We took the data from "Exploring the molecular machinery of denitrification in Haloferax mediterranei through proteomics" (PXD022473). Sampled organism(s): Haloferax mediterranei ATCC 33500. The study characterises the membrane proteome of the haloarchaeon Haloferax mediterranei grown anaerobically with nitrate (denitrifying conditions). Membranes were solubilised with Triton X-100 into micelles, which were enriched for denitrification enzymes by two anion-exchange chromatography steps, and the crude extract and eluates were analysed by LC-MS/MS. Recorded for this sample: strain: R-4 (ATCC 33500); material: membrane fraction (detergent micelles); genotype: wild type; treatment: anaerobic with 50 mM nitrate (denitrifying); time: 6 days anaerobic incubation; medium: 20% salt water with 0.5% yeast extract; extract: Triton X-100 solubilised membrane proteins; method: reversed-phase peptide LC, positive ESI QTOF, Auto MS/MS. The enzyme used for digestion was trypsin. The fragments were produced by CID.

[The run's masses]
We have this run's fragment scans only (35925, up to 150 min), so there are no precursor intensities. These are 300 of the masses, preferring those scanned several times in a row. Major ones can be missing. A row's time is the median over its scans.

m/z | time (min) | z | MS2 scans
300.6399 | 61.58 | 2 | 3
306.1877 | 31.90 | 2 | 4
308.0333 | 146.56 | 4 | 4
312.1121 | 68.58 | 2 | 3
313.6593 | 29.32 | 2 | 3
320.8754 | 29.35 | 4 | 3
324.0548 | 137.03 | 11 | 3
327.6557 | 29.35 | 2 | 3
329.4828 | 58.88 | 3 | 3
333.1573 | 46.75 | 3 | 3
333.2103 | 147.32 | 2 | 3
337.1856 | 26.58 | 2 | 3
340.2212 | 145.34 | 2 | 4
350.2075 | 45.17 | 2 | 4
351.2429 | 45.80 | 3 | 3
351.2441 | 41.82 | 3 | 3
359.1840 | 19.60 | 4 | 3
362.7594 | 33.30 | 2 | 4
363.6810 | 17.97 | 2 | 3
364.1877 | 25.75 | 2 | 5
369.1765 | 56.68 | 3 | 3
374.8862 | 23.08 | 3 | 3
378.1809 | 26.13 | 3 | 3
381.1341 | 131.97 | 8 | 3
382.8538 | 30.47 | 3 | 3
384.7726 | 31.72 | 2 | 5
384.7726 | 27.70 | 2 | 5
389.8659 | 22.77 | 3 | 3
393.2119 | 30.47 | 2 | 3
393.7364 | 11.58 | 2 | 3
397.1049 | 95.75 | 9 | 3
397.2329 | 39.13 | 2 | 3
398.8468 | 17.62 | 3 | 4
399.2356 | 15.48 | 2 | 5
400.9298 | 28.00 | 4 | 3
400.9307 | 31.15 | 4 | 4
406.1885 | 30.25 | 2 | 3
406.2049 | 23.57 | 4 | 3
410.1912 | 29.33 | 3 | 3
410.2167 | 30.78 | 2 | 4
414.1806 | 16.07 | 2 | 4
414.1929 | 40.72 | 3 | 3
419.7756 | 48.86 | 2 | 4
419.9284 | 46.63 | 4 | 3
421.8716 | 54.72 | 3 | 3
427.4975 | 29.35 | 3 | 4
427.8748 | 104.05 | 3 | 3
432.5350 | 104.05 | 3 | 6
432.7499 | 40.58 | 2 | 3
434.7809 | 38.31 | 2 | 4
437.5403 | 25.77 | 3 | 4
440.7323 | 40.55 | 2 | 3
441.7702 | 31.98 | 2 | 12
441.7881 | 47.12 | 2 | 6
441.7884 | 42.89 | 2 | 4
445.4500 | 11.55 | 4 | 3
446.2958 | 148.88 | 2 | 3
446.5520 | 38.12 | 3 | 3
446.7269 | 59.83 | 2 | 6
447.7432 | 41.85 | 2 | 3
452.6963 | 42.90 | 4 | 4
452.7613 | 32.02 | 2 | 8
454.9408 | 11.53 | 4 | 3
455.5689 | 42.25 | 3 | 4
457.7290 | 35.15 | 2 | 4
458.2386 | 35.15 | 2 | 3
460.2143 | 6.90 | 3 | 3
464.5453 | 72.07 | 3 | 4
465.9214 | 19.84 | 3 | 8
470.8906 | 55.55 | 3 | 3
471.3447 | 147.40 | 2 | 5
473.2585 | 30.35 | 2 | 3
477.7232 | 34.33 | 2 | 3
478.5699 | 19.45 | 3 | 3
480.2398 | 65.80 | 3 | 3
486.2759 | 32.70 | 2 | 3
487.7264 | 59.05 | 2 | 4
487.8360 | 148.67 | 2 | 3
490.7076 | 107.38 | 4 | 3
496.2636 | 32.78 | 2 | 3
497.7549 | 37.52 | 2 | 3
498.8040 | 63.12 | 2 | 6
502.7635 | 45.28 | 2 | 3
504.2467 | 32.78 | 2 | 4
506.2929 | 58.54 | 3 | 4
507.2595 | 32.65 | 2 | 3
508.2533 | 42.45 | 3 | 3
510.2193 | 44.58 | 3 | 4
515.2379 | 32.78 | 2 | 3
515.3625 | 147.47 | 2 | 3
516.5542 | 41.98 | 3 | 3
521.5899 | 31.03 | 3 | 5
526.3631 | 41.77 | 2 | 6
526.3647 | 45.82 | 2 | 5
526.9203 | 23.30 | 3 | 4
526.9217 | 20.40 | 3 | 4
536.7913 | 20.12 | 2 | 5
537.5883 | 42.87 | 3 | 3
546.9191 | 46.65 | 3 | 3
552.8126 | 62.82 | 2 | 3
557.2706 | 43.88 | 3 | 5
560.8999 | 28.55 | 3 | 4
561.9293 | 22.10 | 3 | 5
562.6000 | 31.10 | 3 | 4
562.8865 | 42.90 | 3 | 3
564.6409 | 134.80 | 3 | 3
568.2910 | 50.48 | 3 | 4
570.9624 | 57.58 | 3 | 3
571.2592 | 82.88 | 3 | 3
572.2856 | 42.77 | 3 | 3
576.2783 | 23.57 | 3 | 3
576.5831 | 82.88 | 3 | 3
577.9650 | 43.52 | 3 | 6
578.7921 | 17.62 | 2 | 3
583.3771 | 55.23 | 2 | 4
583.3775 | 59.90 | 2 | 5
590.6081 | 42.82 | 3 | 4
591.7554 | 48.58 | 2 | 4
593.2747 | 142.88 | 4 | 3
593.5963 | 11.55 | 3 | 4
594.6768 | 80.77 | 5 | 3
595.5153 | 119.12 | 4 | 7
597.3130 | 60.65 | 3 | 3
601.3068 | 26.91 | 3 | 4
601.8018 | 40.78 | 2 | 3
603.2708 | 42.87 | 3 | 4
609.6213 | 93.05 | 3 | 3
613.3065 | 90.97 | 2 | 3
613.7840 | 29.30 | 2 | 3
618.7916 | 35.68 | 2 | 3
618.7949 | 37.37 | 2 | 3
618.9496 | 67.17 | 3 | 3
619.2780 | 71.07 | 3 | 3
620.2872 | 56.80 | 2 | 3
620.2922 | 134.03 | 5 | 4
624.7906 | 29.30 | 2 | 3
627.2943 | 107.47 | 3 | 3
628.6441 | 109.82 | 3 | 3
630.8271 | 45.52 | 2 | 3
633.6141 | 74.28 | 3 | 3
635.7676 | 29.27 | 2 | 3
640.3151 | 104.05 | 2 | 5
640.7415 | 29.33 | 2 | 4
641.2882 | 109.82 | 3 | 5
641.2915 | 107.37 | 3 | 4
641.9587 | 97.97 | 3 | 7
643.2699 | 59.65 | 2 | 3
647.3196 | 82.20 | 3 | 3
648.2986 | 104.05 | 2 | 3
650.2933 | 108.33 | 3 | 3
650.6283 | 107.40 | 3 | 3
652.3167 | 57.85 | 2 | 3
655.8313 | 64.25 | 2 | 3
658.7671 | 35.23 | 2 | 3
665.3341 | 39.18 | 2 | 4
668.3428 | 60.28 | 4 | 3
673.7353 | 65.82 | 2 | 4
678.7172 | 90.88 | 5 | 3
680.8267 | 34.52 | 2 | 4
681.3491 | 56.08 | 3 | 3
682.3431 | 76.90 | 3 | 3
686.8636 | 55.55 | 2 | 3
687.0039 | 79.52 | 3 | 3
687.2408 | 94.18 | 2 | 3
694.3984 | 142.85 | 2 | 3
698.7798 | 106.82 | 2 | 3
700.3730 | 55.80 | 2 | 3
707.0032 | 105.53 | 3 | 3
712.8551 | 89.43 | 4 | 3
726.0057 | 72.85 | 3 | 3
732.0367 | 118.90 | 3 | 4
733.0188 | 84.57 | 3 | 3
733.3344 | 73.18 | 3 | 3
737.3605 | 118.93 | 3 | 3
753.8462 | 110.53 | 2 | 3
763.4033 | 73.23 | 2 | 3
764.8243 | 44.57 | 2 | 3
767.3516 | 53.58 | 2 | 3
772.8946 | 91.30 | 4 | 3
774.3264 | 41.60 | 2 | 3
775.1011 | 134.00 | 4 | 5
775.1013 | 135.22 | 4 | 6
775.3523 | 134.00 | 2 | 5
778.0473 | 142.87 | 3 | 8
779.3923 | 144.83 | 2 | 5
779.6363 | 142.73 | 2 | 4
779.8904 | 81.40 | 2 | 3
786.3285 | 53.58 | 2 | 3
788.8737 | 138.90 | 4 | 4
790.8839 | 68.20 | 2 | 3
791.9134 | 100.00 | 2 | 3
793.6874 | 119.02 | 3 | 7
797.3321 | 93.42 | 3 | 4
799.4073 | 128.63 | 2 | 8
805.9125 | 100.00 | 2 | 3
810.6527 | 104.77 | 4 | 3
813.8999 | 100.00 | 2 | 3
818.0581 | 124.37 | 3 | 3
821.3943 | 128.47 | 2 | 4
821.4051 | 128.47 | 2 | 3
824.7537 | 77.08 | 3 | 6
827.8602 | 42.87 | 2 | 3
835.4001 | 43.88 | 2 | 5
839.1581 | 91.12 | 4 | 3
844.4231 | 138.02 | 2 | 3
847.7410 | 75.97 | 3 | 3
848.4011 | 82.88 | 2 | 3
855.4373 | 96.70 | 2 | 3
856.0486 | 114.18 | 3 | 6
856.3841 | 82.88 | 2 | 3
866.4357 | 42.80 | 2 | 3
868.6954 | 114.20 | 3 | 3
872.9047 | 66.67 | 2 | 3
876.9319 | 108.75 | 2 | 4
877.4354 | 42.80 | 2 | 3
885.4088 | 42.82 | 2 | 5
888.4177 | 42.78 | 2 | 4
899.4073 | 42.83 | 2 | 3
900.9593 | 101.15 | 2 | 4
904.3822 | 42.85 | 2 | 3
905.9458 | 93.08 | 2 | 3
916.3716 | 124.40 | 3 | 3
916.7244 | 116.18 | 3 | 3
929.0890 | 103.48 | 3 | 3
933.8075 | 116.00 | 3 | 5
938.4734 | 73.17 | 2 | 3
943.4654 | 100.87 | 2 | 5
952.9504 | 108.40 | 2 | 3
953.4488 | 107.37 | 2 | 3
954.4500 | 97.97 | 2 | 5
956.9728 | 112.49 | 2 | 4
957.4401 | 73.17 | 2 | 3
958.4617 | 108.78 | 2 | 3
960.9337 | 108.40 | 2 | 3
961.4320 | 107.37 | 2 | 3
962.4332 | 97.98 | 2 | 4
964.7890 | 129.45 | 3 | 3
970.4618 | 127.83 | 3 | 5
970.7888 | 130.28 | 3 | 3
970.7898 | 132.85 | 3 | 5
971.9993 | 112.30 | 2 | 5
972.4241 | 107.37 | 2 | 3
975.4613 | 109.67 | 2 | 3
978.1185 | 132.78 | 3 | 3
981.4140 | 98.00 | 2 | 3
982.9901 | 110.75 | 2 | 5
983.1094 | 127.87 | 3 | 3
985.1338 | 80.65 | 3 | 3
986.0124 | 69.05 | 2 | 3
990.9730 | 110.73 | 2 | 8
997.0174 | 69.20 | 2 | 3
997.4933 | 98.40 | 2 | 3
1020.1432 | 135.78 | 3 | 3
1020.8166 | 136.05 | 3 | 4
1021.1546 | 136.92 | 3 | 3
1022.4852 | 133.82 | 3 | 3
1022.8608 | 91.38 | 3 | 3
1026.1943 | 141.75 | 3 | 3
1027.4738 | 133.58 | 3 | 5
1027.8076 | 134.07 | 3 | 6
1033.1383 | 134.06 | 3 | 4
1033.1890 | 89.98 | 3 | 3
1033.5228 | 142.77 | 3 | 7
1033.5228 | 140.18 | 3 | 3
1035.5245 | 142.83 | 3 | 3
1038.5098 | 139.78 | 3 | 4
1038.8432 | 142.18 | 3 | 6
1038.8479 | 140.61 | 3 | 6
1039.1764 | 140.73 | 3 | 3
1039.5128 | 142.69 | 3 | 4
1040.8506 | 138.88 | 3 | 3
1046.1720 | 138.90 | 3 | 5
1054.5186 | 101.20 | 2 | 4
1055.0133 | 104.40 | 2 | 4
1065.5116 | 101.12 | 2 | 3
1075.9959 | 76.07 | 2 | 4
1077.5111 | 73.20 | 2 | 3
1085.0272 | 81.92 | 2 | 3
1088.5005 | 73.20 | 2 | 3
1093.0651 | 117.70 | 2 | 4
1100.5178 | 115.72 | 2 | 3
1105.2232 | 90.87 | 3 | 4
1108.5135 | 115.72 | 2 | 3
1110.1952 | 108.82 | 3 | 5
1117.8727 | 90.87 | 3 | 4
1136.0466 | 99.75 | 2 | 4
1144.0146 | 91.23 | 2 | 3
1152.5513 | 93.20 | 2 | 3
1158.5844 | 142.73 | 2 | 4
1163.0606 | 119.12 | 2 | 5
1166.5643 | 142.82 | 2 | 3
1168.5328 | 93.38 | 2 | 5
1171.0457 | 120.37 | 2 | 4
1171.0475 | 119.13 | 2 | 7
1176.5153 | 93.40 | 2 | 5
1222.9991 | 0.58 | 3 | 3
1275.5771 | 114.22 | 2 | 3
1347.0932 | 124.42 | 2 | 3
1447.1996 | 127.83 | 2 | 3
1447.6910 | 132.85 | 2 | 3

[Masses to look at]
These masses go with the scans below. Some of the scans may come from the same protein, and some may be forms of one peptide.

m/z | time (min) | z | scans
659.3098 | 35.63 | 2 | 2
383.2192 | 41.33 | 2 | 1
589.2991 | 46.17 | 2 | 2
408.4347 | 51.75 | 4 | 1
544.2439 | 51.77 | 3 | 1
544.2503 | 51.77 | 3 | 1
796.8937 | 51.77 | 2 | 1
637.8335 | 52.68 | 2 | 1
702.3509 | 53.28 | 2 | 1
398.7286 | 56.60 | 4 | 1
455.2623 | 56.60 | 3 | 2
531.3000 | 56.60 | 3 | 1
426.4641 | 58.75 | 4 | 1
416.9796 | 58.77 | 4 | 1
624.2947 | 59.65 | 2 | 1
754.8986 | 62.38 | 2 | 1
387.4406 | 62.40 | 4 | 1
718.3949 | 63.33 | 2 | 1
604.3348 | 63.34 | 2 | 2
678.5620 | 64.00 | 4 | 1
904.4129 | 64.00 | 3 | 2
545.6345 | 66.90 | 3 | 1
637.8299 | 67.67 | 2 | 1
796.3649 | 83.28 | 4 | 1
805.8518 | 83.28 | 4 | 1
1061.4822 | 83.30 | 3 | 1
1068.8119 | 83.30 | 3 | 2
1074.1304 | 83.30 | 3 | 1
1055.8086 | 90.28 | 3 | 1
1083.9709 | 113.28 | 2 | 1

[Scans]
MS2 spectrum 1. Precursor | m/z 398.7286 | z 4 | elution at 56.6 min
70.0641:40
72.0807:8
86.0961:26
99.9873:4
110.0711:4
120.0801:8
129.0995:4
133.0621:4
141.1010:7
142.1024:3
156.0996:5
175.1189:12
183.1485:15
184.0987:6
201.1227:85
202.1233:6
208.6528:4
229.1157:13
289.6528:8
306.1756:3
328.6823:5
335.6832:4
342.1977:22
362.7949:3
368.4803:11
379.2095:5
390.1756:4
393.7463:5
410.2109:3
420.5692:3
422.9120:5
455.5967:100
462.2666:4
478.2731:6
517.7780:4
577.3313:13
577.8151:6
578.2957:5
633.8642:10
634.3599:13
Putative IDs:
  DIPLTEHIQELKR - very strong, 99%
From: Succinate dehydrogenase (sdhB, I3R8D6)
Annotation: 70.0641 (Imm-P) | 86.0961 (Imm-L/I) | 110.0711 (Imm-H) | 175.1189 (y1) | 201.1227 (a2) | 208.6528 (y3^2) | 229.1157 (b2) | 379.2095 (internal-HIQ) | 393.7463 (y6^2) | 422.9120 (y10^3) | 578.2957 (internal-PLTEH) | 633.8642 (y10^2) | 634.3599 (y10^2 isotope)

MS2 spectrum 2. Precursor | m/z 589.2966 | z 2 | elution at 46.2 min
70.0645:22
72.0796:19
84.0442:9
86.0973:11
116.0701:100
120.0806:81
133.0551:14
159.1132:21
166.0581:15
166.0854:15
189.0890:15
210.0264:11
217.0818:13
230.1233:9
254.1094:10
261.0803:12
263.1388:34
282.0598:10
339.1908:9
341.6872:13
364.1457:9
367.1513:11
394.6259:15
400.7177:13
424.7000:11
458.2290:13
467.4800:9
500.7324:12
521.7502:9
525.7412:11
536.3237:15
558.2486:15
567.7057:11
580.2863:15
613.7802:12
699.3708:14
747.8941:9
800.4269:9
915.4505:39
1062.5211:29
Putative IDs:
  RAATVAETDFP - weak, 60%
  other - weak, 40%
From: (2Fe-2S)-binding protein (fdx, I3R5R2), if the peptide is right
Annotation: 70.0645 (Imm-P) | 72.0796 (Imm-V) | 84.0442 (Imm-E-18) | 116.0701 (y1) | 120.0806 (Imm-F) | 217.0818 (internal-TD) | 263.1388 (y2) | 400.7177 (b8^2) | 458.2290 (b9^2) | 580.2863 (parent-18^2) | 699.3708 (b7) | 800.4269 (b8) | 915.4505 (b9) | 1062.5211 (b10)

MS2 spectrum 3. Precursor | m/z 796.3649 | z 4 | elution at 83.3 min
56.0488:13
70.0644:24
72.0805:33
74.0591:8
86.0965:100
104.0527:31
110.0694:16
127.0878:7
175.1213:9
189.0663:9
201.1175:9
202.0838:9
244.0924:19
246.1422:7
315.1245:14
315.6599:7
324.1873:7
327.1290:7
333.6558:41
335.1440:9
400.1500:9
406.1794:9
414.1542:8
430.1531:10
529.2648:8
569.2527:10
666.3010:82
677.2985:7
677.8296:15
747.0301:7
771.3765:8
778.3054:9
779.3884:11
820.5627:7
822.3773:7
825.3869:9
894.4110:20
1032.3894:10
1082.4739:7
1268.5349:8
Putative IDs:
  QGETIELASNETVLDQGEDAGMDLPYAC[+57.0215]R - strong, 90%
From: (2Fe-2S)-binding protein (fdx, I3R5R2)
Annotation: 70.0644 (Imm-P) | 72.0805 (Imm-V) | 74.0591 (Imm-T) | 86.0965 (Imm-L/I) | 104.0527 (Imm-M) | 175.1213 (y1) | 202.0838 (internal-SN) | 244.0924 (internal-NE) | 315.1245 (b3) | 333.6558 (y5^2) | 335.1440 (y2) | 406.1794 (y3) | 430.1531 (internal-DQGE) | 529.2648 (b5) | 569.2527 (y4) | 666.3010 (y5) | 771.3765 (b7) | 779.3884 (y6) | 825.3869 (b8-17) | 894.4110 (y7) | 1082.4739 (y9) | 1268.5349 (y11)

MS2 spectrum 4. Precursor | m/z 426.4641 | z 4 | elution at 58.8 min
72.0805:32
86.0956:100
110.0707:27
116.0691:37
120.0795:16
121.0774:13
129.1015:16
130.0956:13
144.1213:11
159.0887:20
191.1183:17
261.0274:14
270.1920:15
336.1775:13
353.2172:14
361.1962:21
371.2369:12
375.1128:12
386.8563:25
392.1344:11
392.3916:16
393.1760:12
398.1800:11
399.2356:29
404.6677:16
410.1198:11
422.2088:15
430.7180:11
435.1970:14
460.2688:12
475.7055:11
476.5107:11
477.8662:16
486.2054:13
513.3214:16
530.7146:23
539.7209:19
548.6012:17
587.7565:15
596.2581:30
Putative IDs:
  RLEILEQEHGVWR plus a calcium ion in place of two protons (+37.947 Da), site not determined - strong, 90%
From: Succinate dehydrogenase (sdhB, I3R8D6)
Annotation: 72.0805 (Imm-V) | 86.0956 (Imm-L/I) | 110.0707 (Imm-H) | 159.0887 (Imm-W) | 191.1183 (b3-18^2) | 270.1920 (b2) | 361.1962 (y2) | 371.2369 (a3) | 399.2356 (b3) | 422.2088 (parent-17^4) | 460.2688 (y3) | 530.7146 (y8-18^2) | 539.7209 (y8^2) | 587.7565 (y9-17^2) | 596.2581 (y9^2)

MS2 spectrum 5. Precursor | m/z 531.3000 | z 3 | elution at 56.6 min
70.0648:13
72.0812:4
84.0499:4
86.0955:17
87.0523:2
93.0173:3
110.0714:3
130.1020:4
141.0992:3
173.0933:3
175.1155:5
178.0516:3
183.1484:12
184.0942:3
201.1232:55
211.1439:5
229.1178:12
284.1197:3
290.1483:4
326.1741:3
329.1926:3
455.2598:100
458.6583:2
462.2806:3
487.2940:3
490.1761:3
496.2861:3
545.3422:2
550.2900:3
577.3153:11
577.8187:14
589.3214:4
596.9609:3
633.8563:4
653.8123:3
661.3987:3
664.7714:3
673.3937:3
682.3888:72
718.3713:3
Same neutral mass as scan 1, at another charge and at about the same time. The peaks in common include scan 1's b2, y1 and y10^2.
Putative IDs:
  DIPLTEHIQELKR - very strong, 99%
From: Succinate dehydrogenase (sdhB, I3R8D6)
Annotation: 70.0648 (Imm-P) | 86.0955 (Imm-L/I) | 110.0714 (Imm-H) | 175.1155 (y1) | 183.1484 (internal-IP-28) | 201.1232 (a2) | 211.1439 (internal-IP) | 229.1178 (b2) | 326.1741 (b3) | 455.2598 (y11^3) | 462.2806 (y7^2) | 545.3422 (y4) | 577.3153 (y9^2) | 577.8187 (y9^2 isotope) | 633.8563 (y10^2) | 673.3937 (y5) | 682.3888 (y11^2)

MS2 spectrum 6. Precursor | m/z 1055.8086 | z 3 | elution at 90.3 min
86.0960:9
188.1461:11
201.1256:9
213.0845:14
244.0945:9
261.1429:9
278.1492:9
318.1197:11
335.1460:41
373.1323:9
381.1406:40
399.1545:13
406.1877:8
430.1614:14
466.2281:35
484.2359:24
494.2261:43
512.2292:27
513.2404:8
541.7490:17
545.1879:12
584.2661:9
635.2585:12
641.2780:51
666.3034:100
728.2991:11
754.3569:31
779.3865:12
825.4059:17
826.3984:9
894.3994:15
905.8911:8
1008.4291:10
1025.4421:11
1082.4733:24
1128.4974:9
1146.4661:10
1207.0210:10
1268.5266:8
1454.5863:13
Against scan 3, this peptide measures about 17.03 Da lighter. Recurring here: scan 3's y2, y3, y5, y6, y7, y9 and y11. Moved by the same mass: scan 3's b5 to 512.2292, b7 to 754.3569.
Putative IDs:
  [-17.0265]-QGETIELASNETVLDQGEDAGMDLPYAC[+57.0215]R - very strong, 99%
From: (2Fe-2S)-binding protein (fdx, I3R5R2)
Annotation: 86.0960 (Imm-L/I) | 244.0945 (internal-NE) | 318.1197 (y2-17) | 335.1460 (y2) | 373.1323 (internal-GEDA) | 381.1406 (b4-18) | 399.1545 (b4) | 406.1877 (y3) | 494.2261 (b5-18) | 512.2292 (b5) | 513.2404 (y8^2) | 541.7490 (y9^2) | 641.2780 (b6) | 666.3034 (y5) | 754.3569 (b7) | 779.3865 (y6) | 825.4059 (b8) | 894.3994 (y7) | 905.8911 (y16^2) | 1008.4291 (y8-17) | 1025.4421 (y8) | 1082.4733 (y9) | 1268.5266 (y11) | 1454.5863 (y13)

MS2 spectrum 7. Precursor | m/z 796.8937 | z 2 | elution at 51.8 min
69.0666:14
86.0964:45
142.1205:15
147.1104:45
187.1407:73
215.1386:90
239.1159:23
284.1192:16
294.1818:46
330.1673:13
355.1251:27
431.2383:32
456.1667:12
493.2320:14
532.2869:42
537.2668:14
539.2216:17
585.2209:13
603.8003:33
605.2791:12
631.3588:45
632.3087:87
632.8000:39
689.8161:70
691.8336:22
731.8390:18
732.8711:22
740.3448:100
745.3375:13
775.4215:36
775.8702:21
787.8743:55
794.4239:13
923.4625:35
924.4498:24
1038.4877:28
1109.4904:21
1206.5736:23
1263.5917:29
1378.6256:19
Putative IDs:
  ITDGPADEYVTHFK - strong, 90%
From: (2Fe-2S)-binding protein (fdx, I3R5R2)
Annotation: 86.0964 (Imm-L/I) | 147.1104 (y1) | 187.1407 (a2) | 215.1386 (b2) | 239.1159 (internal-TH) | 294.1818 (y2) | 330.1673 (b3) | 431.2383 (y3) | 493.2320 (internal-EYVT) | 532.2869 (y4) | 537.2668 (b6-18) | 603.8003 (y10^2) | 631.3588 (y5) | 632.3087 (y11^2) | 689.8161 (y12^2) | 731.8390 (y13-17^2) | 740.3448 (y13^2) | 787.8743 (parent-18^2) | 794.4239 (y6) | 923.4625 (y7) | 1038.4877 (y8) | 1206.5736 (y10) | 1263.5917 (y11) | 1378.6256 (y12)

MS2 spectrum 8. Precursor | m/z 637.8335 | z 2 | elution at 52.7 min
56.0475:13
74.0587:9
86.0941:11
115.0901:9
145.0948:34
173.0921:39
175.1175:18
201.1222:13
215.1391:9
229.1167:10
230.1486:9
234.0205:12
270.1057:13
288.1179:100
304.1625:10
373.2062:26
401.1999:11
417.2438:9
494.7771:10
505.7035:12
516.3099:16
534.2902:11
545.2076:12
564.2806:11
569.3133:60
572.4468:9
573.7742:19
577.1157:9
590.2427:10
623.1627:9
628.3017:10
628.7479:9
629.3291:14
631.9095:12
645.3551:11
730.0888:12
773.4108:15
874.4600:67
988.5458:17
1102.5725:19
Putative IDs:
  TADITQEVLER - very strong, 99%
From: (2Fe-2S)-binding protein (fdx, I3R5R2)
Annotation: 74.0587 (a1) | 86.0941 (Imm-L/I) | 145.0948 (a2) | 173.0921 (b2) | 175.1175 (y1) | 201.1222 (internal-DI-28) | 215.1391 (internal-IT) | 229.1167 (internal-DI) | 270.1057 (b3-18) | 288.1179 (b3) | 304.1625 (y2) | 373.2062 (a4) | 401.1999 (b4) | 417.2438 (y3) | 516.3099 (y4) | 645.3551 (y5) | 773.4108 (y6) | 874.4600 (y7) | 1102.5725 (y9)

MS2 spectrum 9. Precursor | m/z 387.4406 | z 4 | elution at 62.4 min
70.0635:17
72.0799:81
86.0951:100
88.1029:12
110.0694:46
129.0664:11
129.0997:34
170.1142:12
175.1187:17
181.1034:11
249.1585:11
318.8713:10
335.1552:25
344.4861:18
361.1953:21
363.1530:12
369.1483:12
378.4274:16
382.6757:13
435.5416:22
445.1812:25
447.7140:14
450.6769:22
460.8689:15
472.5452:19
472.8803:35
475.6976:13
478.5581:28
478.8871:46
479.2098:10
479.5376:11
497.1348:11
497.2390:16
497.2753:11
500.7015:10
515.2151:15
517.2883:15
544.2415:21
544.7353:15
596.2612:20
Putative IDs:
  LEILEQEHGVWR and a calcium ion in place of two protons (+37.947 Da), position not fixed by the fragments - strong, 90%
From: Succinate dehydrogenase (sdhB, I3R8D6)
Annotation: 72.0799 (Imm-V) | 86.0951 (Imm-L/I) | 110.0694 (Imm-H) | 175.1187 (y1) | 181.1034 (y2^2) | 361.1953 (y2) | 435.5416 (y10^3) | 447.7140 (y7-17^2) | 478.5581 (y11^3) | 517.2883 (y4) | 544.2415 (b9^2) | 596.2612 (y9^2)

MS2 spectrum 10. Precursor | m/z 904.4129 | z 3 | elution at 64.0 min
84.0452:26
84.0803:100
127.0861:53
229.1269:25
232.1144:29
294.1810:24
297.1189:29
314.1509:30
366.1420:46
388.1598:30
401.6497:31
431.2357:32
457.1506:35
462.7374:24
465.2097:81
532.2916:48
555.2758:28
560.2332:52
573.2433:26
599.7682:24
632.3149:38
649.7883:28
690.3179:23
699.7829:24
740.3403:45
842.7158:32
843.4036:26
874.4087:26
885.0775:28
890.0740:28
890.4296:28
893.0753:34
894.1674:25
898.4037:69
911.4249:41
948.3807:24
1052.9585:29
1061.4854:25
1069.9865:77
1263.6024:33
Putative IDs:
  QGQC[+57.0215]VSC[+57.0215]AGK[+43.0058]ITDGPADEYVTHFK - very weak, 35%
  other - moderate, 65%
From: (2Fe-2S)-binding protein (fdx, I3R5R2), if the peptide is right
Annotation: 84.0452 (Imm-E-18) | 84.0803 (Imm-K-17) | 294.1810 (y2) | 297.1189 (b3-17) | 314.1509 (b3) | 431.2357 (y3) | 457.1506 (b4-17) | 532.2916 (y4) | 555.2758 (y9^2) | 560.2332 (b10^2) | 573.2433 (b5) | 632.3149 (y11^2) | 740.3403 (y13^2) | 842.7158 (y22^3) | 898.4037 (parent-18^3) | 948.3807 (b9) | 1061.4854 (y19-17^2) | 1069.9865 (y19^2) | 1263.6024 (y11)

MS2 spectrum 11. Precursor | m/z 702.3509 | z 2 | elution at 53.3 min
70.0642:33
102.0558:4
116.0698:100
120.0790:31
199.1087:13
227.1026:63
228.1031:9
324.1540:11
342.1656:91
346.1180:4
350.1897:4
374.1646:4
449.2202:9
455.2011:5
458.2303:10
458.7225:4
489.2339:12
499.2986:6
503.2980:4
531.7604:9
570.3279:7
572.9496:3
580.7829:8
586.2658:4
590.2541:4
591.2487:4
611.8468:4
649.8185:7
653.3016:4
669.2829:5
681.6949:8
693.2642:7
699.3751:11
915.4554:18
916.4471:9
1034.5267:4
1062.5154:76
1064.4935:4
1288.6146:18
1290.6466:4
Putative IDs:
  RAATVAETDFPEP - strong, 90%
From: (2Fe-2S)-binding protein (fdx, I3R5R2)
Annotation: 70.0642 (Imm-P) | 102.0558 (Imm-E) | 116.0698 (y1) | 120.0790 (Imm-F) | 227.1026 (y2-18) | 228.1031 (y2-18 isotope) | 324.1540 (y3-18) | 342.1656 (y3) | 350.1897 (b7^2) | 449.2202 (b9-18^2) | 458.2303 (b9^2) | 489.2339 (y4) | 499.2986 (b5) | 531.7604 (b10^2) | 570.3279 (b6) | 699.3751 (b7) | 915.4554 (b9) | 1034.5267 (a10) | 1062.5154 (b10) | 1288.6146 (b12)

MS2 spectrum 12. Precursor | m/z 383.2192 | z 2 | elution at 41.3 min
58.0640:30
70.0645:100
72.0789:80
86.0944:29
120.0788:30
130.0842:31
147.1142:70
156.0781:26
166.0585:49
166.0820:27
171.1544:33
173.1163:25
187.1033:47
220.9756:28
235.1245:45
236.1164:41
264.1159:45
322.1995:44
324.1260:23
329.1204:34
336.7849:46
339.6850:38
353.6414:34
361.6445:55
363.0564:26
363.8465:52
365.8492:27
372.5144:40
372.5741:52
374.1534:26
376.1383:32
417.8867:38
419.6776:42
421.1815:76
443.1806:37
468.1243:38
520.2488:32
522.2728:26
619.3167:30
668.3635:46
Putative IDs:
  PHADVVK - strong, 90%
From: Succinate dehydrogenase (sdhB, I3R8D6)
Annotation: 70.0645 (Imm-P) | 72.0789 (Imm-V) | 130.0842 (y1-17) | 147.1142 (y1) | 324.1260 (internal-HAD) | 421.1815 (b4) | 520.2488 (b5) | 619.3167 (b6) | 668.3635 (y6)

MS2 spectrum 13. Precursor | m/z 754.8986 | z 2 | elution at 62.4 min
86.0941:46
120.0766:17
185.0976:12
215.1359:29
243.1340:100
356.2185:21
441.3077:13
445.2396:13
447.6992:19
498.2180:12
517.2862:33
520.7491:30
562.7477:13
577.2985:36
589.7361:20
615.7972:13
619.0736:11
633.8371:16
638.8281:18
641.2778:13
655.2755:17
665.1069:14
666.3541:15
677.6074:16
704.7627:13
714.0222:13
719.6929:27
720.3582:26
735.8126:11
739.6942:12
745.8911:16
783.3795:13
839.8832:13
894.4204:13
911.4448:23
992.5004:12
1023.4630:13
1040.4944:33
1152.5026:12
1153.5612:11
Putative IDs:
  LEILEQEHGVWR - very strong, 99%
From: Succinate dehydrogenase (sdhB, I3R8D6)
Annotation: 86.0941 (Imm-L/I) | 215.1359 (a2) | 243.1340 (b2) | 356.2185 (b3) | 517.2862 (y4) | 520.7491 (y8^2) | 577.2985 (y9^2) | 633.8371 (y10^2) | 745.8911 (parent-18^2) | 783.3795 (y6) | 894.4204 (y7-17) | 911.4448 (y7) | 992.5004 (b8) | 1023.4630 (y8-17) | 1040.4944 (y8) | 1153.5612 (y9)

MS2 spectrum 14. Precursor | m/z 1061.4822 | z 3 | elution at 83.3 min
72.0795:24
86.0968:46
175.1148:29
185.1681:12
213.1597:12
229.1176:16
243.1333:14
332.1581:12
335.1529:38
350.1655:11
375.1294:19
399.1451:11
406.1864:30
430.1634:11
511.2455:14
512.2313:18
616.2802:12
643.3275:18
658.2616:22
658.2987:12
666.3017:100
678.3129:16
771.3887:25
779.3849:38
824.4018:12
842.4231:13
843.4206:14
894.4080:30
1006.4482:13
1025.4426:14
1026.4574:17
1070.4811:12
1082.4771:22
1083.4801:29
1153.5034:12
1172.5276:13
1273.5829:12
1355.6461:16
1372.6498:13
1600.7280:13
The same neutral mass as scan 3, at another charge and at about the same time. The peaks in common include that scan's b7, y2, y3, y5, y6, y7 and y9.
Putative IDs:
  QGETIELASNETVLDQGEDAGMDLPYAC[+57.0215]R - very strong, 99%
From: (2Fe-2S)-binding protein (fdx, I3R5R2)
Annotation: 72.0795 (Imm-V) | 86.0968 (Imm-L/I) | 213.1597 (internal-VL) | 229.1176 (internal-LD) | 243.1333 (internal-IE) | 332.1581 (internal-PYA) | 335.1529 (y2) | 375.1294 (internal-DAGM) | 399.1451 (b4-17) | 406.1864 (y3) | 511.2455 (b5-18) | 512.2313 (b5-17) | 658.2987 (b6) | 666.3017 (y5) | 771.3887 (b7) | 779.3849 (y6) | 824.4018 (b8-18) | 842.4231 (b8) | 894.4080 (y7) | 1025.4426 (y8) | 1026.4574 (b10-17) | 1070.4811 (y19^2) | 1082.4771 (y9) | 1083.4801 (y9 isotope) | 1153.5034 (y10) | 1172.5276 (b11) | 1273.5829 (b12) | 1355.6461 (b13-17) | 1372.6498 (b13)

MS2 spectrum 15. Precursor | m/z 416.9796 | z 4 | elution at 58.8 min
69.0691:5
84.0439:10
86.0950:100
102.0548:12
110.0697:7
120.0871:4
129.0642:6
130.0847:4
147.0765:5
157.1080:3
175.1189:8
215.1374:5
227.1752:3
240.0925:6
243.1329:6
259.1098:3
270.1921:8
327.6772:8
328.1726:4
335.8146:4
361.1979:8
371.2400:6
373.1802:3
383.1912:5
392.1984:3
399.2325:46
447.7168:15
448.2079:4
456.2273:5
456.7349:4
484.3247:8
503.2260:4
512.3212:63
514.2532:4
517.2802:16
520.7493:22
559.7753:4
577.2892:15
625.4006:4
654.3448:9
Relative to scan 4, the neutral mass is about 37.94 Da lighter. Recurring here: that scan's b2, b3 and y2. Moved by the same mass, divided by the ion's charge: that scan's y8^2 to 520.7493, y9^2 to 577.2892.
Putative IDs:
  RLEILEQEHGVWR - very strong, 99%
From: Succinate dehydrogenase (sdhB, I3R8D6)
Annotation: 84.0439 (Imm-E-18) | 86.0950 (Imm-L/I) | 102.0548 (Imm-E) | 110.0697 (Imm-H) | 157.1080 (y1-18) | 175.1189 (y1) | 215.1374 (internal-LE-28) | 227.1752 (internal-IL) | 243.1329 (internal-LE) | 270.1921 (b2) | 327.6772 (y5^2) | 361.1979 (y2) | 371.2400 (a3) | 383.1912 (y6-18^2) | 392.1984 (y6^2) | 399.2325 (b3) | 447.7168 (y7-17^2) | 456.2273 (y7^2) | 484.3247 (a4) | 512.3212 (b4) | 520.7493 (y8^2) | 577.2892 (y9^2) | 625.4006 (b5) | 654.3448 (y5)

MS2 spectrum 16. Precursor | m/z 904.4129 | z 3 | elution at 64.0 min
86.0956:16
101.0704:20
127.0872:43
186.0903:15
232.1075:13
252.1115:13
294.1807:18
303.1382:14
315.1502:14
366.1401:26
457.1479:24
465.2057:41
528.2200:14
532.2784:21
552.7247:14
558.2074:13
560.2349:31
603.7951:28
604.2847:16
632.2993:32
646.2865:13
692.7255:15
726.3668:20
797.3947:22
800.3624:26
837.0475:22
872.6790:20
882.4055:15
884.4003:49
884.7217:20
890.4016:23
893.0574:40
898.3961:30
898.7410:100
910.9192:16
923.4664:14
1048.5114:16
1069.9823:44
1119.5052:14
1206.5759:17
Putative IDs:
  QGQC[+57.0215]VSC[+57.0215]AGK[+43.0058]ITDGPADEYVTHFK - very weak, 35%
  other - moderate, 65%
From: (2Fe-2S)-binding protein (fdx, I3R5R2), if the peptide is right
Annotation: 86.0956 (Imm-L/I) | 101.0704 (a1) | 186.0903 (b2) | 294.1807 (y2) | 457.1479 (b4-17) | 532.2784 (y4) | 560.2349 (b10^2) | 603.7951 (y10^2) | 632.2993 (y11^2) | 898.3961 (parent-18^3) | 898.7410 (parent-17^3) | 923.4664 (y7) | 1069.9823 (y19^2) | 1206.5759 (y10)

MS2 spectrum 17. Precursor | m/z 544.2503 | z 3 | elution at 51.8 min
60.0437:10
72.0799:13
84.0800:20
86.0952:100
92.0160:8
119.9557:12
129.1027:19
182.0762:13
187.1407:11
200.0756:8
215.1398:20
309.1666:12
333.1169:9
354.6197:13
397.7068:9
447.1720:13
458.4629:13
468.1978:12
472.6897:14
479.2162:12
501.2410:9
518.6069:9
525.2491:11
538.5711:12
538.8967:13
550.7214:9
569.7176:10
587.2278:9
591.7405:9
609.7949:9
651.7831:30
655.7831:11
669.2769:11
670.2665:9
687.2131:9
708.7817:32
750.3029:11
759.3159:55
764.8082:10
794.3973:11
Putative IDs: no confident match

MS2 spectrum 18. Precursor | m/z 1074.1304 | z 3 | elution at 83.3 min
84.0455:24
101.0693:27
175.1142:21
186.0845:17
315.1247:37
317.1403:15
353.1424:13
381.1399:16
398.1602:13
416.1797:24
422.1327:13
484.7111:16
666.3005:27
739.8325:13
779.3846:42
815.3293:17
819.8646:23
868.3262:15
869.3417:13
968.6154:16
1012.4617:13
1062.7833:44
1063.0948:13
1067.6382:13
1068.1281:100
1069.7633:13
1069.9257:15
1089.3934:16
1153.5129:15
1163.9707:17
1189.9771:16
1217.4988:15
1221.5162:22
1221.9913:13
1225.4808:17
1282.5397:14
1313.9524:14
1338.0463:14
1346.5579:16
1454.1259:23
Putative IDs:
  QGETIELASNETVLDQGEDAGMDLPYAC[+57.0215]R with a calcium ion in place of two protons (+37.947 Da); the site is not settled - weak, 40%
  other - weak, 60%
From: (2Fe-2S)-binding protein (fdx, I3R5R2), if the peptide is right
Annotation: 84.0455 (Imm-E-18) | 101.0693 (a1) | 186.0845 (b2) | 315.1247 (b3) | 317.1403 (y2-18) | 398.1602 (b4-18) | 416.1797 (b4) | 666.3005 (y5) | 779.3846 (y6) | 868.3262 (y15^2) | 1068.1281 (parent-18^3) | 1153.5129 (y10) | 1189.9771 (y21^2) | 1225.4808 (y22^2) | 1338.0463 (y24-17^2) | 1346.5579 (y24^2)

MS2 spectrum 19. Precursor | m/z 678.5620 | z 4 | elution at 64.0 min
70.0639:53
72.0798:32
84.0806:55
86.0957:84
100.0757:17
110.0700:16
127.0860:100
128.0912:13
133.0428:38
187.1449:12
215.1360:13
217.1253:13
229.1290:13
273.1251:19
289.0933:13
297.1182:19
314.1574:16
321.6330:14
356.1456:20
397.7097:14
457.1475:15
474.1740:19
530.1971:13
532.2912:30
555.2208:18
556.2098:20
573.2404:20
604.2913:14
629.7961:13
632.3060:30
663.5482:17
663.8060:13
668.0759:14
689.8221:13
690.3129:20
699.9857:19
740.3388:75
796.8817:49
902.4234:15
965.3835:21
Putative IDs:
  QGQC[+57.0215]VSC[+57.0215]AGK[+43.0058]ITDGPADEYVTHFK - weak, 40%
  other - weak, 60%
From: (2Fe-2S)-binding protein (fdx, I3R5R2), if the peptide is right
Annotation: 70.0639 (Imm-P) | 72.0798 (Imm-V) | 84.0806 (Imm-K-17) | 86.0957 (Imm-L/I) | 110.0700 (Imm-H) | 133.0428 (Imm-C(cam)) | 229.1290 (internal-GK[+43.0058]) | 289.0933 (internal-QC[+57.0215]) | 297.1182 (b3-17) | 397.7097 (y6^2) | 457.1475 (b4-17) | 474.1740 (b4) | 532.2912 (y4) | 556.2098 (b5-17) | 573.2404 (b5) | 632.3060 (y11^2) | 689.8221 (y12^2) | 740.3388 (y13^2) | 796.8817 (y14^2) | 902.4234 (y16-17^2)

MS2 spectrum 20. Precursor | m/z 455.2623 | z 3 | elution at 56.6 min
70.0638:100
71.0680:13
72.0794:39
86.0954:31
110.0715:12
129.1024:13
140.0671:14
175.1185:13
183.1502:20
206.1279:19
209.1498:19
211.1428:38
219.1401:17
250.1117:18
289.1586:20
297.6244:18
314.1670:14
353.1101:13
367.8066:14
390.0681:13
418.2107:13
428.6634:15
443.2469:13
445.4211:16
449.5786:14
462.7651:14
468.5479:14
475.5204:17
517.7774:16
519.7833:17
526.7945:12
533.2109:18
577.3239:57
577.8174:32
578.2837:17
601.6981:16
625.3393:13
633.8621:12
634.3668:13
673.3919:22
Against scan 5, the neutral mass is about 228.11 Da lighter. Recurring here: that scan's y1, y5, y9^2 and y10^2.
Putative IDs:
  PLTEHIQELKR - very strong, 99%
From: Succinate dehydrogenase (sdhB, I3R8D6)
Annotation: 70.0638 (Imm-P) | 71.0680 (Imm-P isotope) | 86.0954 (Imm-L/I) | 110.0715 (Imm-H) | 175.1185 (y1) | 183.1502 (a2) | 211.1428 (b2) | 449.5786 (parent-17^3) | 526.7945 (y8^2) | 577.3239 (y9^2) | 578.2837 (b5) | 625.3393 (y10-17^2) | 633.8621 (y10^2) | 634.3668 (y10^2 isotope) | 673.3919 (y5)

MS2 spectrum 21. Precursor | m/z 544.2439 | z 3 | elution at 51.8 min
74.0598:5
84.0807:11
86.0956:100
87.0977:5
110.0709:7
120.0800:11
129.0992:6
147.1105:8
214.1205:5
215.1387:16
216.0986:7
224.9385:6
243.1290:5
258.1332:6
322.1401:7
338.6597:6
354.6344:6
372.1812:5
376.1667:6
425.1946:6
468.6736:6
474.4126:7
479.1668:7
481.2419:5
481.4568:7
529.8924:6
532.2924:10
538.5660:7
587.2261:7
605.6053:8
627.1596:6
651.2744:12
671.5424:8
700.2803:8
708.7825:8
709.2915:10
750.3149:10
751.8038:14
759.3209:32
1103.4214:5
Putative IDs:
  ITDGPADEYVTHFK plus a potassium ion in place of a proton (+37.956 Da), site not determined - weak, 40%
  other - weak, 60%
From: (2Fe-2S)-binding protein (fdx, I3R5R2), if the peptide is right
Annotation: 74.0598 (y1^2) | 84.0807 (Imm-K-17) | 86.0956 (Imm-L/I) | 87.0977 (Imm-L/I isotope) | 110.0709 (Imm-H) | 120.0800 (Imm-F) | 147.1105 (y1) | 215.1387 (b2) | 258.1332 (y4-17^2) | 532.2924 (y4) | 538.5660 (parent-17^3) | 651.2744 (y11^2) | 700.2803 (y12-17^2) | 708.7825 (y12^2) | 750.3149 (y13-18^2) | 759.3209 (y13^2)

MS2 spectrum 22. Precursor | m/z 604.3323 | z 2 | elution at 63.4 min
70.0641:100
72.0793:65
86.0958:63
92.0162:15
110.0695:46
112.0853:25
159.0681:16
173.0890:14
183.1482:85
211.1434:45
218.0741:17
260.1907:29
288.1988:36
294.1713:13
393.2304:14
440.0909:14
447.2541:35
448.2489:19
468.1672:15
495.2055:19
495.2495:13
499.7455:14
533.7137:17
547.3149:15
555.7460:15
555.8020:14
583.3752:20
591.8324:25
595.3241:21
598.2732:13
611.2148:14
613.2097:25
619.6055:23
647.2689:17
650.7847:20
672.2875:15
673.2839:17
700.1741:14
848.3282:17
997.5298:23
Putative IDs: not identified

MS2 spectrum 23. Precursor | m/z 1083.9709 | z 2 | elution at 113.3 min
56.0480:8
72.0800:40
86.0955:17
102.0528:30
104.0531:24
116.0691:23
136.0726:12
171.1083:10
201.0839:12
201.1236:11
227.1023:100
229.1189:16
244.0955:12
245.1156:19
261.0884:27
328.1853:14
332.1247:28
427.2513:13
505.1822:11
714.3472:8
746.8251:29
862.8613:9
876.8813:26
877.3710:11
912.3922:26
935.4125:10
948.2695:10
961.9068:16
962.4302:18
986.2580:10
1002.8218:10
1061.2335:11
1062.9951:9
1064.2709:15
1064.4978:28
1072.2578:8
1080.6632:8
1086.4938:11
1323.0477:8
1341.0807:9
Putative IDs:
  DLVVDMEHFYDQMEAVEP - very strong, 99%
From: Succinate dehydrogenase (sdhB, I3R8D6)
Annotation: 72.0800 (Imm-V) | 86.0955 (Imm-L/I) | 104.0531 (Imm-M) | 116.0691 (y1) | 201.1236 (a2) | 227.1023 (y2-18) | 229.1189 (b2) | 244.0955 (internal-DQ) | 245.1156 (y2) | 261.0884 (internal-ME) | 328.1853 (b3) | 427.2513 (b4) | 746.8251 (b12^2) | 876.8813 (b14^2) | 912.3922 (b15^2) | 961.9068 (b16^2) | 1086.4938 (b9)

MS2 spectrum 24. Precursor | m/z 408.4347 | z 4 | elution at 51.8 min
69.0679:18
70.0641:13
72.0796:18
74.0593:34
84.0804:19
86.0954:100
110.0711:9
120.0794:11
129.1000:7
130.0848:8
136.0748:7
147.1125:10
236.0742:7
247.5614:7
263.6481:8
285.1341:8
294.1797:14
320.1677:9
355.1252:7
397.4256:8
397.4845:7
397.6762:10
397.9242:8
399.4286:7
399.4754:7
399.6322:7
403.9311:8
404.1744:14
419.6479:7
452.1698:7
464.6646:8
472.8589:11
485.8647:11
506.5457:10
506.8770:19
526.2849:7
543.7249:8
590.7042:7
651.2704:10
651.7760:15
Putative IDs: no confident match

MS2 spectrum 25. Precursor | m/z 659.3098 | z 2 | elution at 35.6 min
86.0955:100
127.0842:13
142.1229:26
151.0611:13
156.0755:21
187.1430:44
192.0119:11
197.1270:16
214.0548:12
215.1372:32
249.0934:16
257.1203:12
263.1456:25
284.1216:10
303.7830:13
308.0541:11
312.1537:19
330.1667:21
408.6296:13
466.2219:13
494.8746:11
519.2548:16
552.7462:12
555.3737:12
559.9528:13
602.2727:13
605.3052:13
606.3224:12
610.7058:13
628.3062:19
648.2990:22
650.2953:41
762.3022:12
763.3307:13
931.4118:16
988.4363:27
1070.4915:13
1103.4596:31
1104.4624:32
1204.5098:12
Compared with scan 7, the neutral mass is about 275.17 Da lighter. Recurring here: scan 7's b2 and b3. Moved by the same mass: that scan's y3 to 156.0755 (y1 here), y4 to 257.1203 (y2 here), y6 to 519.2548 (y4 here), y7 to 648.2990 (y5 here), y8 to 763.3307 (y6 here).
Putative IDs:
  ITDGPADEYVTH - strong, 90%
From: (2Fe-2S)-binding protein (fdx, I3R5R2)
Annotation: 86.0955 (Imm-L/I) | 156.0755 (y1) | 187.1430 (a2) | 197.1270 (b2-18) | 215.1372 (b2) | 257.1203 (y2) | 284.1216 (internal-PAD) | 312.1537 (b3-18) | 330.1667 (b3) | 466.2219 (b5-18) | 519.2548 (y4) | 648.2990 (y5) | 650.2953 (parent-18^2) | 763.3307 (y6) | 931.4118 (y8) | 988.4363 (y9) | 1103.4596 (y10) | 1104.4624 (y10 isotope) | 1204.5098 (y11)

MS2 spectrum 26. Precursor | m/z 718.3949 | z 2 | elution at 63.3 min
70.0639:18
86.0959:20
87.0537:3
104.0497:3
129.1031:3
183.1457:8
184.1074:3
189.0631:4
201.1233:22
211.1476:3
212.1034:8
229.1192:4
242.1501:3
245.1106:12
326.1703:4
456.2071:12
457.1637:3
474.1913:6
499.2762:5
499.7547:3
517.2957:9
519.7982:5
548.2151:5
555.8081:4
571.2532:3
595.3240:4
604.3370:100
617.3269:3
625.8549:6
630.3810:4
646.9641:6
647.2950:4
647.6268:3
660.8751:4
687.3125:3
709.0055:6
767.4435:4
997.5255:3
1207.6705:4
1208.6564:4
Compared with scan 5, this peptide measures about 156.10 Da lighter. The peaks in common include that scan's b2 and b3. Shifted by that mass, divided by the ion's charge: that scan's y5 to 517.2957 (y4 here), y9^2 to 499.2762 (y8^2 here), y10^2 to 555.8081 (y9^2 here), y11^2 to 604.3370 (y10^2 here).
Putative IDs:
  DIPLTEHIQELK - very strong, 99%
From: Succinate dehydrogenase (sdhB, I3R8D6)
Annotation: 70.0639 (Imm-P) | 86.0959 (Imm-L/I) | 129.1031 (y1-18) | 201.1233 (a2) | 229.1192 (b2) | 242.1501 (internal-IQ) | 326.1703 (b3) | 499.2762 (y8^2) | 517.2957 (y4) | 555.8081 (y9^2) | 595.3240 (y10-18^2) | 604.3370 (y10^2) | 630.3810 (y5) | 660.8751 (y11^2) | 767.4435 (y6) | 997.5255 (y8) | 1207.6705 (y10)

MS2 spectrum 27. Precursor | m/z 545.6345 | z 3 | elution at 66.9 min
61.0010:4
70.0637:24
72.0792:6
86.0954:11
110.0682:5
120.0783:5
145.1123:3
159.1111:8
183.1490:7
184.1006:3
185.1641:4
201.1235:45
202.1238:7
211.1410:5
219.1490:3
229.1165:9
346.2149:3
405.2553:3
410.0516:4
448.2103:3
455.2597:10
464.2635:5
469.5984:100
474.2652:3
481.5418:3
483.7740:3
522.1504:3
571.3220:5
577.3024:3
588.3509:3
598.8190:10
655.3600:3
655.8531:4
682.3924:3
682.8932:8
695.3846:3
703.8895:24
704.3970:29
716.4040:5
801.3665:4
Relative to scan 5, the neutral mass is about 43.00 Da heavier. The peaks in common include that scan's b2. Moved by the same mass, divided by the ion's charge: that scan's y4 to 588.3509, y5 to 716.4040, y7^2 to 483.7740, y9^2 to 598.8190, y10^2 to 655.3600.
Putative IDs:
  DIPLTEHIQELK[+43.0058]R - strong, 90%
From: Succinate dehydrogenase (sdhB, I3R8D6)
Annotation: 70.0637 (Imm-P) | 86.0954 (Imm-L/I) | 110.0682 (Imm-H) | 201.1235 (a2) | 229.1165 (b2) | 346.2149 (y2) | 483.7740 (y7^2) | 571.3220 (y4-17) | 588.3509 (y4) | 598.8190 (y9^2) | 655.3600 (y10^2) | 695.3846 (y11-17^2) | 703.8895 (y11^2) | 704.3970 (y11^2 isotope) | 716.4040 (y5)

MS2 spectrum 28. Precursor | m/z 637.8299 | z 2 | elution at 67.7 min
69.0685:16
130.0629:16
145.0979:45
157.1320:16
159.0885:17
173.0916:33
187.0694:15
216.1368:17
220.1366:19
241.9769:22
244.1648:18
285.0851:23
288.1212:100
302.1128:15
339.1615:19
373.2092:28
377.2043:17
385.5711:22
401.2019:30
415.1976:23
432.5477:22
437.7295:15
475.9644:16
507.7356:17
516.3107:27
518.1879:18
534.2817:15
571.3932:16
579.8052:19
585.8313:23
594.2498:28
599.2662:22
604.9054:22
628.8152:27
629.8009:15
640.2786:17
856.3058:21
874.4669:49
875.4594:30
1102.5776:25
Putative IDs: no peptide assigned

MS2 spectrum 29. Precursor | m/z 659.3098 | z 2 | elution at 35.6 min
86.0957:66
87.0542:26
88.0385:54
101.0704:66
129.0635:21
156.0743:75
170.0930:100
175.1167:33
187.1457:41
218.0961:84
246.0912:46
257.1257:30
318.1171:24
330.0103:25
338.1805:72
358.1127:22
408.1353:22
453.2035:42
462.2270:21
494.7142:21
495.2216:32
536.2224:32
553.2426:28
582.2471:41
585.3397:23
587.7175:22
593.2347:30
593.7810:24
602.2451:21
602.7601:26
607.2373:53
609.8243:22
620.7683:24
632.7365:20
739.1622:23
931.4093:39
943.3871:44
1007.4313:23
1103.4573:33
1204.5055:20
Same precursor as scan 25 and at about the same time. The peaks in common include scan 25's y1, y2, y8, y10 and y11.
Putative IDs:
  ITDGPADEYVTH - strong, 90%
From: (2Fe-2S)-binding protein (fdx, I3R5R2)
Annotation: 86.0957 (Imm-L/I) | 88.0385 (Imm-D) | 156.0743 (y1) | 187.1457 (a2) | 257.1257 (y2) | 338.1805 (y3-18) | 408.1353 (internal-DEY) | 494.7142 (y9^2) | 602.7601 (y11^2) | 931.4093 (y8) | 1103.4573 (y10) | 1204.5055 (y11)

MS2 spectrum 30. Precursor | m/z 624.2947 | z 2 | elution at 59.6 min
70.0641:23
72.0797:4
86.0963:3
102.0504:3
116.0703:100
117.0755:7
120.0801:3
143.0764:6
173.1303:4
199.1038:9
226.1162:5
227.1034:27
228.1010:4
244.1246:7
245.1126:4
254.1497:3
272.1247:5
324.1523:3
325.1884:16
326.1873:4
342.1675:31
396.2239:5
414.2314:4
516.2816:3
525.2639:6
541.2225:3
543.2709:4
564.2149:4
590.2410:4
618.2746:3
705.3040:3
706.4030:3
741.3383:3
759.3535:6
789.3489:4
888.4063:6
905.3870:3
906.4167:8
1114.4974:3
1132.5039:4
Against scan 11, the neutral mass is about 156.11 Da lighter. Shared peaks include scan 11's y1 and y3. Shifted by that mass: scan 11's b7 to 543.2709 (b6 here), b9 to 759.3535 (b8 here), b10 to 906.4167 (b9 here), b12 to 1132.5039 (b11 here).
Putative IDs:
  AATVAETDFPEP - very strong, 99%
From: (2Fe-2S)-binding protein (fdx, I3R5R2)
Annotation: 70.0641 (Imm-P) | 72.0797 (Imm-V) | 116.0703 (y1) | 117.0755 (y1 isotope) | 120.0801 (Imm-F) | 226.1162 (b3-18) | 227.1034 (y2-18) | 244.1246 (b3) | 245.1126 (y2) | 324.1523 (y3-18) | 325.1884 (b4-18) | 342.1675 (y3) | 396.2239 (b5-18) | 414.2314 (b5) | 525.2639 (b6-18) | 543.2709 (b6) | 705.3040 (y6) | 741.3383 (b8-18) | 759.3535 (b8) | 888.4063 (b9-18) | 905.3870 (y8) | 906.4167 (b9) | 1114.4974 (b11-18) | 1132.5039 (b11)

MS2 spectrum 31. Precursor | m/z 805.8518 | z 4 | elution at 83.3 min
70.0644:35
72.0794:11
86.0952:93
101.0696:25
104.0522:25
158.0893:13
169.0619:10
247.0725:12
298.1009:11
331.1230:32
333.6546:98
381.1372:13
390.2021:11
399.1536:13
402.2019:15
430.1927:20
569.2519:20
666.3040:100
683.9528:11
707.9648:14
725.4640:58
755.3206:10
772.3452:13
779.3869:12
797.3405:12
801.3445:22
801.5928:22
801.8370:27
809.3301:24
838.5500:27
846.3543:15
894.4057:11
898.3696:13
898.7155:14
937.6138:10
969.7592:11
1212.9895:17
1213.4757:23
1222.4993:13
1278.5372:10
Putative IDs:
  QGETIELASNETVLDQGEDAGMDLPYAC[+57.0215]R and a calcium ion in place of two protons (+37.947 Da), position not fixed by the fragments - weak, 40%
  other - weak, 60%
From: (2Fe-2S)-binding protein (fdx, I3R5R2), if the peptide is right
Annotation: 70.0644 (Imm-P) | 72.0794 (Imm-V) | 86.0952 (Imm-L/I) | 101.0696 (a1) | 104.0522 (Imm-M) | 158.0893 (a2) | 169.0619 (b2-17) | 247.0725 (internal-MD) | 298.1009 (b3-17) | 331.1230 (internal-SNE) | 333.6546 (y5^2) | 390.2021 (y6^2) | 399.1536 (b4-17) | 569.2519 (y4) | 666.3040 (y5) | 779.3869 (y6) | 801.3445 (parent-18^4) | 801.5928 (parent-17^4) | 801.8370 (parent-17^4 isotope) | 894.4057 (y7)

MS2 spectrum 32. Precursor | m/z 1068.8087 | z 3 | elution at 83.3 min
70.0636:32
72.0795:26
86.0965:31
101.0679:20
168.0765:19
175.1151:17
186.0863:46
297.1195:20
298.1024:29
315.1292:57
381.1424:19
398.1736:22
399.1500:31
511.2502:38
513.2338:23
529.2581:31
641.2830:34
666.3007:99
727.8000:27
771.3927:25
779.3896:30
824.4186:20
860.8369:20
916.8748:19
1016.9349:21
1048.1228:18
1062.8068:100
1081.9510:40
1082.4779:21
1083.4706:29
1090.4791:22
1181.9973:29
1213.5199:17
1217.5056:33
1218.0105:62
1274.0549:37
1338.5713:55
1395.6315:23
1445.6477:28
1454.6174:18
Putative IDs: none found

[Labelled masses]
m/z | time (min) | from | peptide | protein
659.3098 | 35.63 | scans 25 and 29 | ITDGPADEYVTH | fdx
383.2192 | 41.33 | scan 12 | PHADVVK | sdhB
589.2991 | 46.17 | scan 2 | RAATVAETDFP (uncertain) | fdx, if the peptide is right
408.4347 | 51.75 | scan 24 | no label | -
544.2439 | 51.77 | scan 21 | ITDGPADEYVTHFK with a potassium ion in place of a proton (+37.956 Da) (unlocalised) (only a guess) | fdx, if the peptide is right
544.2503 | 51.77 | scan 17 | no label | -
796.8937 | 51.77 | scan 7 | ITDGPADEYVTHFK | fdx
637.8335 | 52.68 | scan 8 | TADITQEVLER | fdx
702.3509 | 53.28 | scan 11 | RAATVAETDFPEP | fdx
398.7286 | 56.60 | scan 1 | DIPLTEHIQELKR | sdhB
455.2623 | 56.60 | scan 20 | PLTEHIQELKR | sdhB
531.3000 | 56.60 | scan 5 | DIPLTEHIQELKR | sdhB
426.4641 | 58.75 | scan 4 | RLEILEQEHGVWR with a calcium ion in place of two protons (+37.947 Da) (unlocalised) | sdhB
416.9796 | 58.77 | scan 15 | RLEILEQEHGVWR | sdhB
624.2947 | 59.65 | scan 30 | AATVAETDFPEP | fdx
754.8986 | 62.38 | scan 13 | LEILEQEHGVWR | sdhB
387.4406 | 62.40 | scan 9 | LEILEQEHGVWR with a calcium ion in place of two protons (+37.947 Da) (unlocalised) | sdhB
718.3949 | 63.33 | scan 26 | DIPLTEHIQELK | sdhB
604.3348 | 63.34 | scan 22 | no label | -
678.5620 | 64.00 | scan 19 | QGQC[+57.0215]VSC[+57.0215]AGK[+43.0058]ITDGPADEYVTHFK (only a guess) | fdx, if the peptide is right
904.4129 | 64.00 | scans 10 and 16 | QGQC[+57.0215]VSC[+57.0215]AGK[+43.0058]ITDGPADEYVTHFK (only a guess) | fdx, if the peptide is right
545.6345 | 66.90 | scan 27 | DIPLTEHIQELK[+43.0058]R | sdhB
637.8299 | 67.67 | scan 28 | no label | -
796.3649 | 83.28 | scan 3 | QGETIELASNETVLDQGEDAGMDLPYAC[+57.0215]R | fdx
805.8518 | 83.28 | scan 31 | QGETIELASNETVLDQGEDAGMDLPYAC[+57.0215]R with a calcium ion in place of two protons (+37.947 Da); the site is not settled (only a guess) | fdx, if the peptide is right
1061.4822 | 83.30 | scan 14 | QGETIELASNETVLDQGEDAGMDLPYAC[+57.0215]R | fdx
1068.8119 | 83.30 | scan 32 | no label | -
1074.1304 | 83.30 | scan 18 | QGETIELASNETVLDQGEDAGMDLPYAC[+57.0215]R and a calcium ion in place of two protons (+37.947 Da), position not fixed by the fragments (only a guess) | fdx, if the peptide is right
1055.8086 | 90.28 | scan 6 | [-17.0265]-QGETIELASNETVLDQGEDAGMDLPYAC[+57.0215]R | fdx
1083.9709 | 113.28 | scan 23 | DLVVDMEHFYDQMEAVEP | sdhB

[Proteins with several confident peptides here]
- Scans 1, 4, 5, 9, 12, 13, 15, 20, 23, 26 and 27: 7 peptides of Succinate dehydrogenase (sdhB, I3R8D6). These scans cover residues 145-169, 245-257 and 271-283 of its 293 residues.
- Scans 3, 6, 7, 8, 11, 14, 25, 29 and 30: 6 peptides of (2Fe-2S)-binding protein (fdx, I3R5R2). These scans cover residues 33-56, 109-137 and 148-161 of its 194 residues. Scans 2, 10, 16, 18, 19, 21 and 31 may belong here too.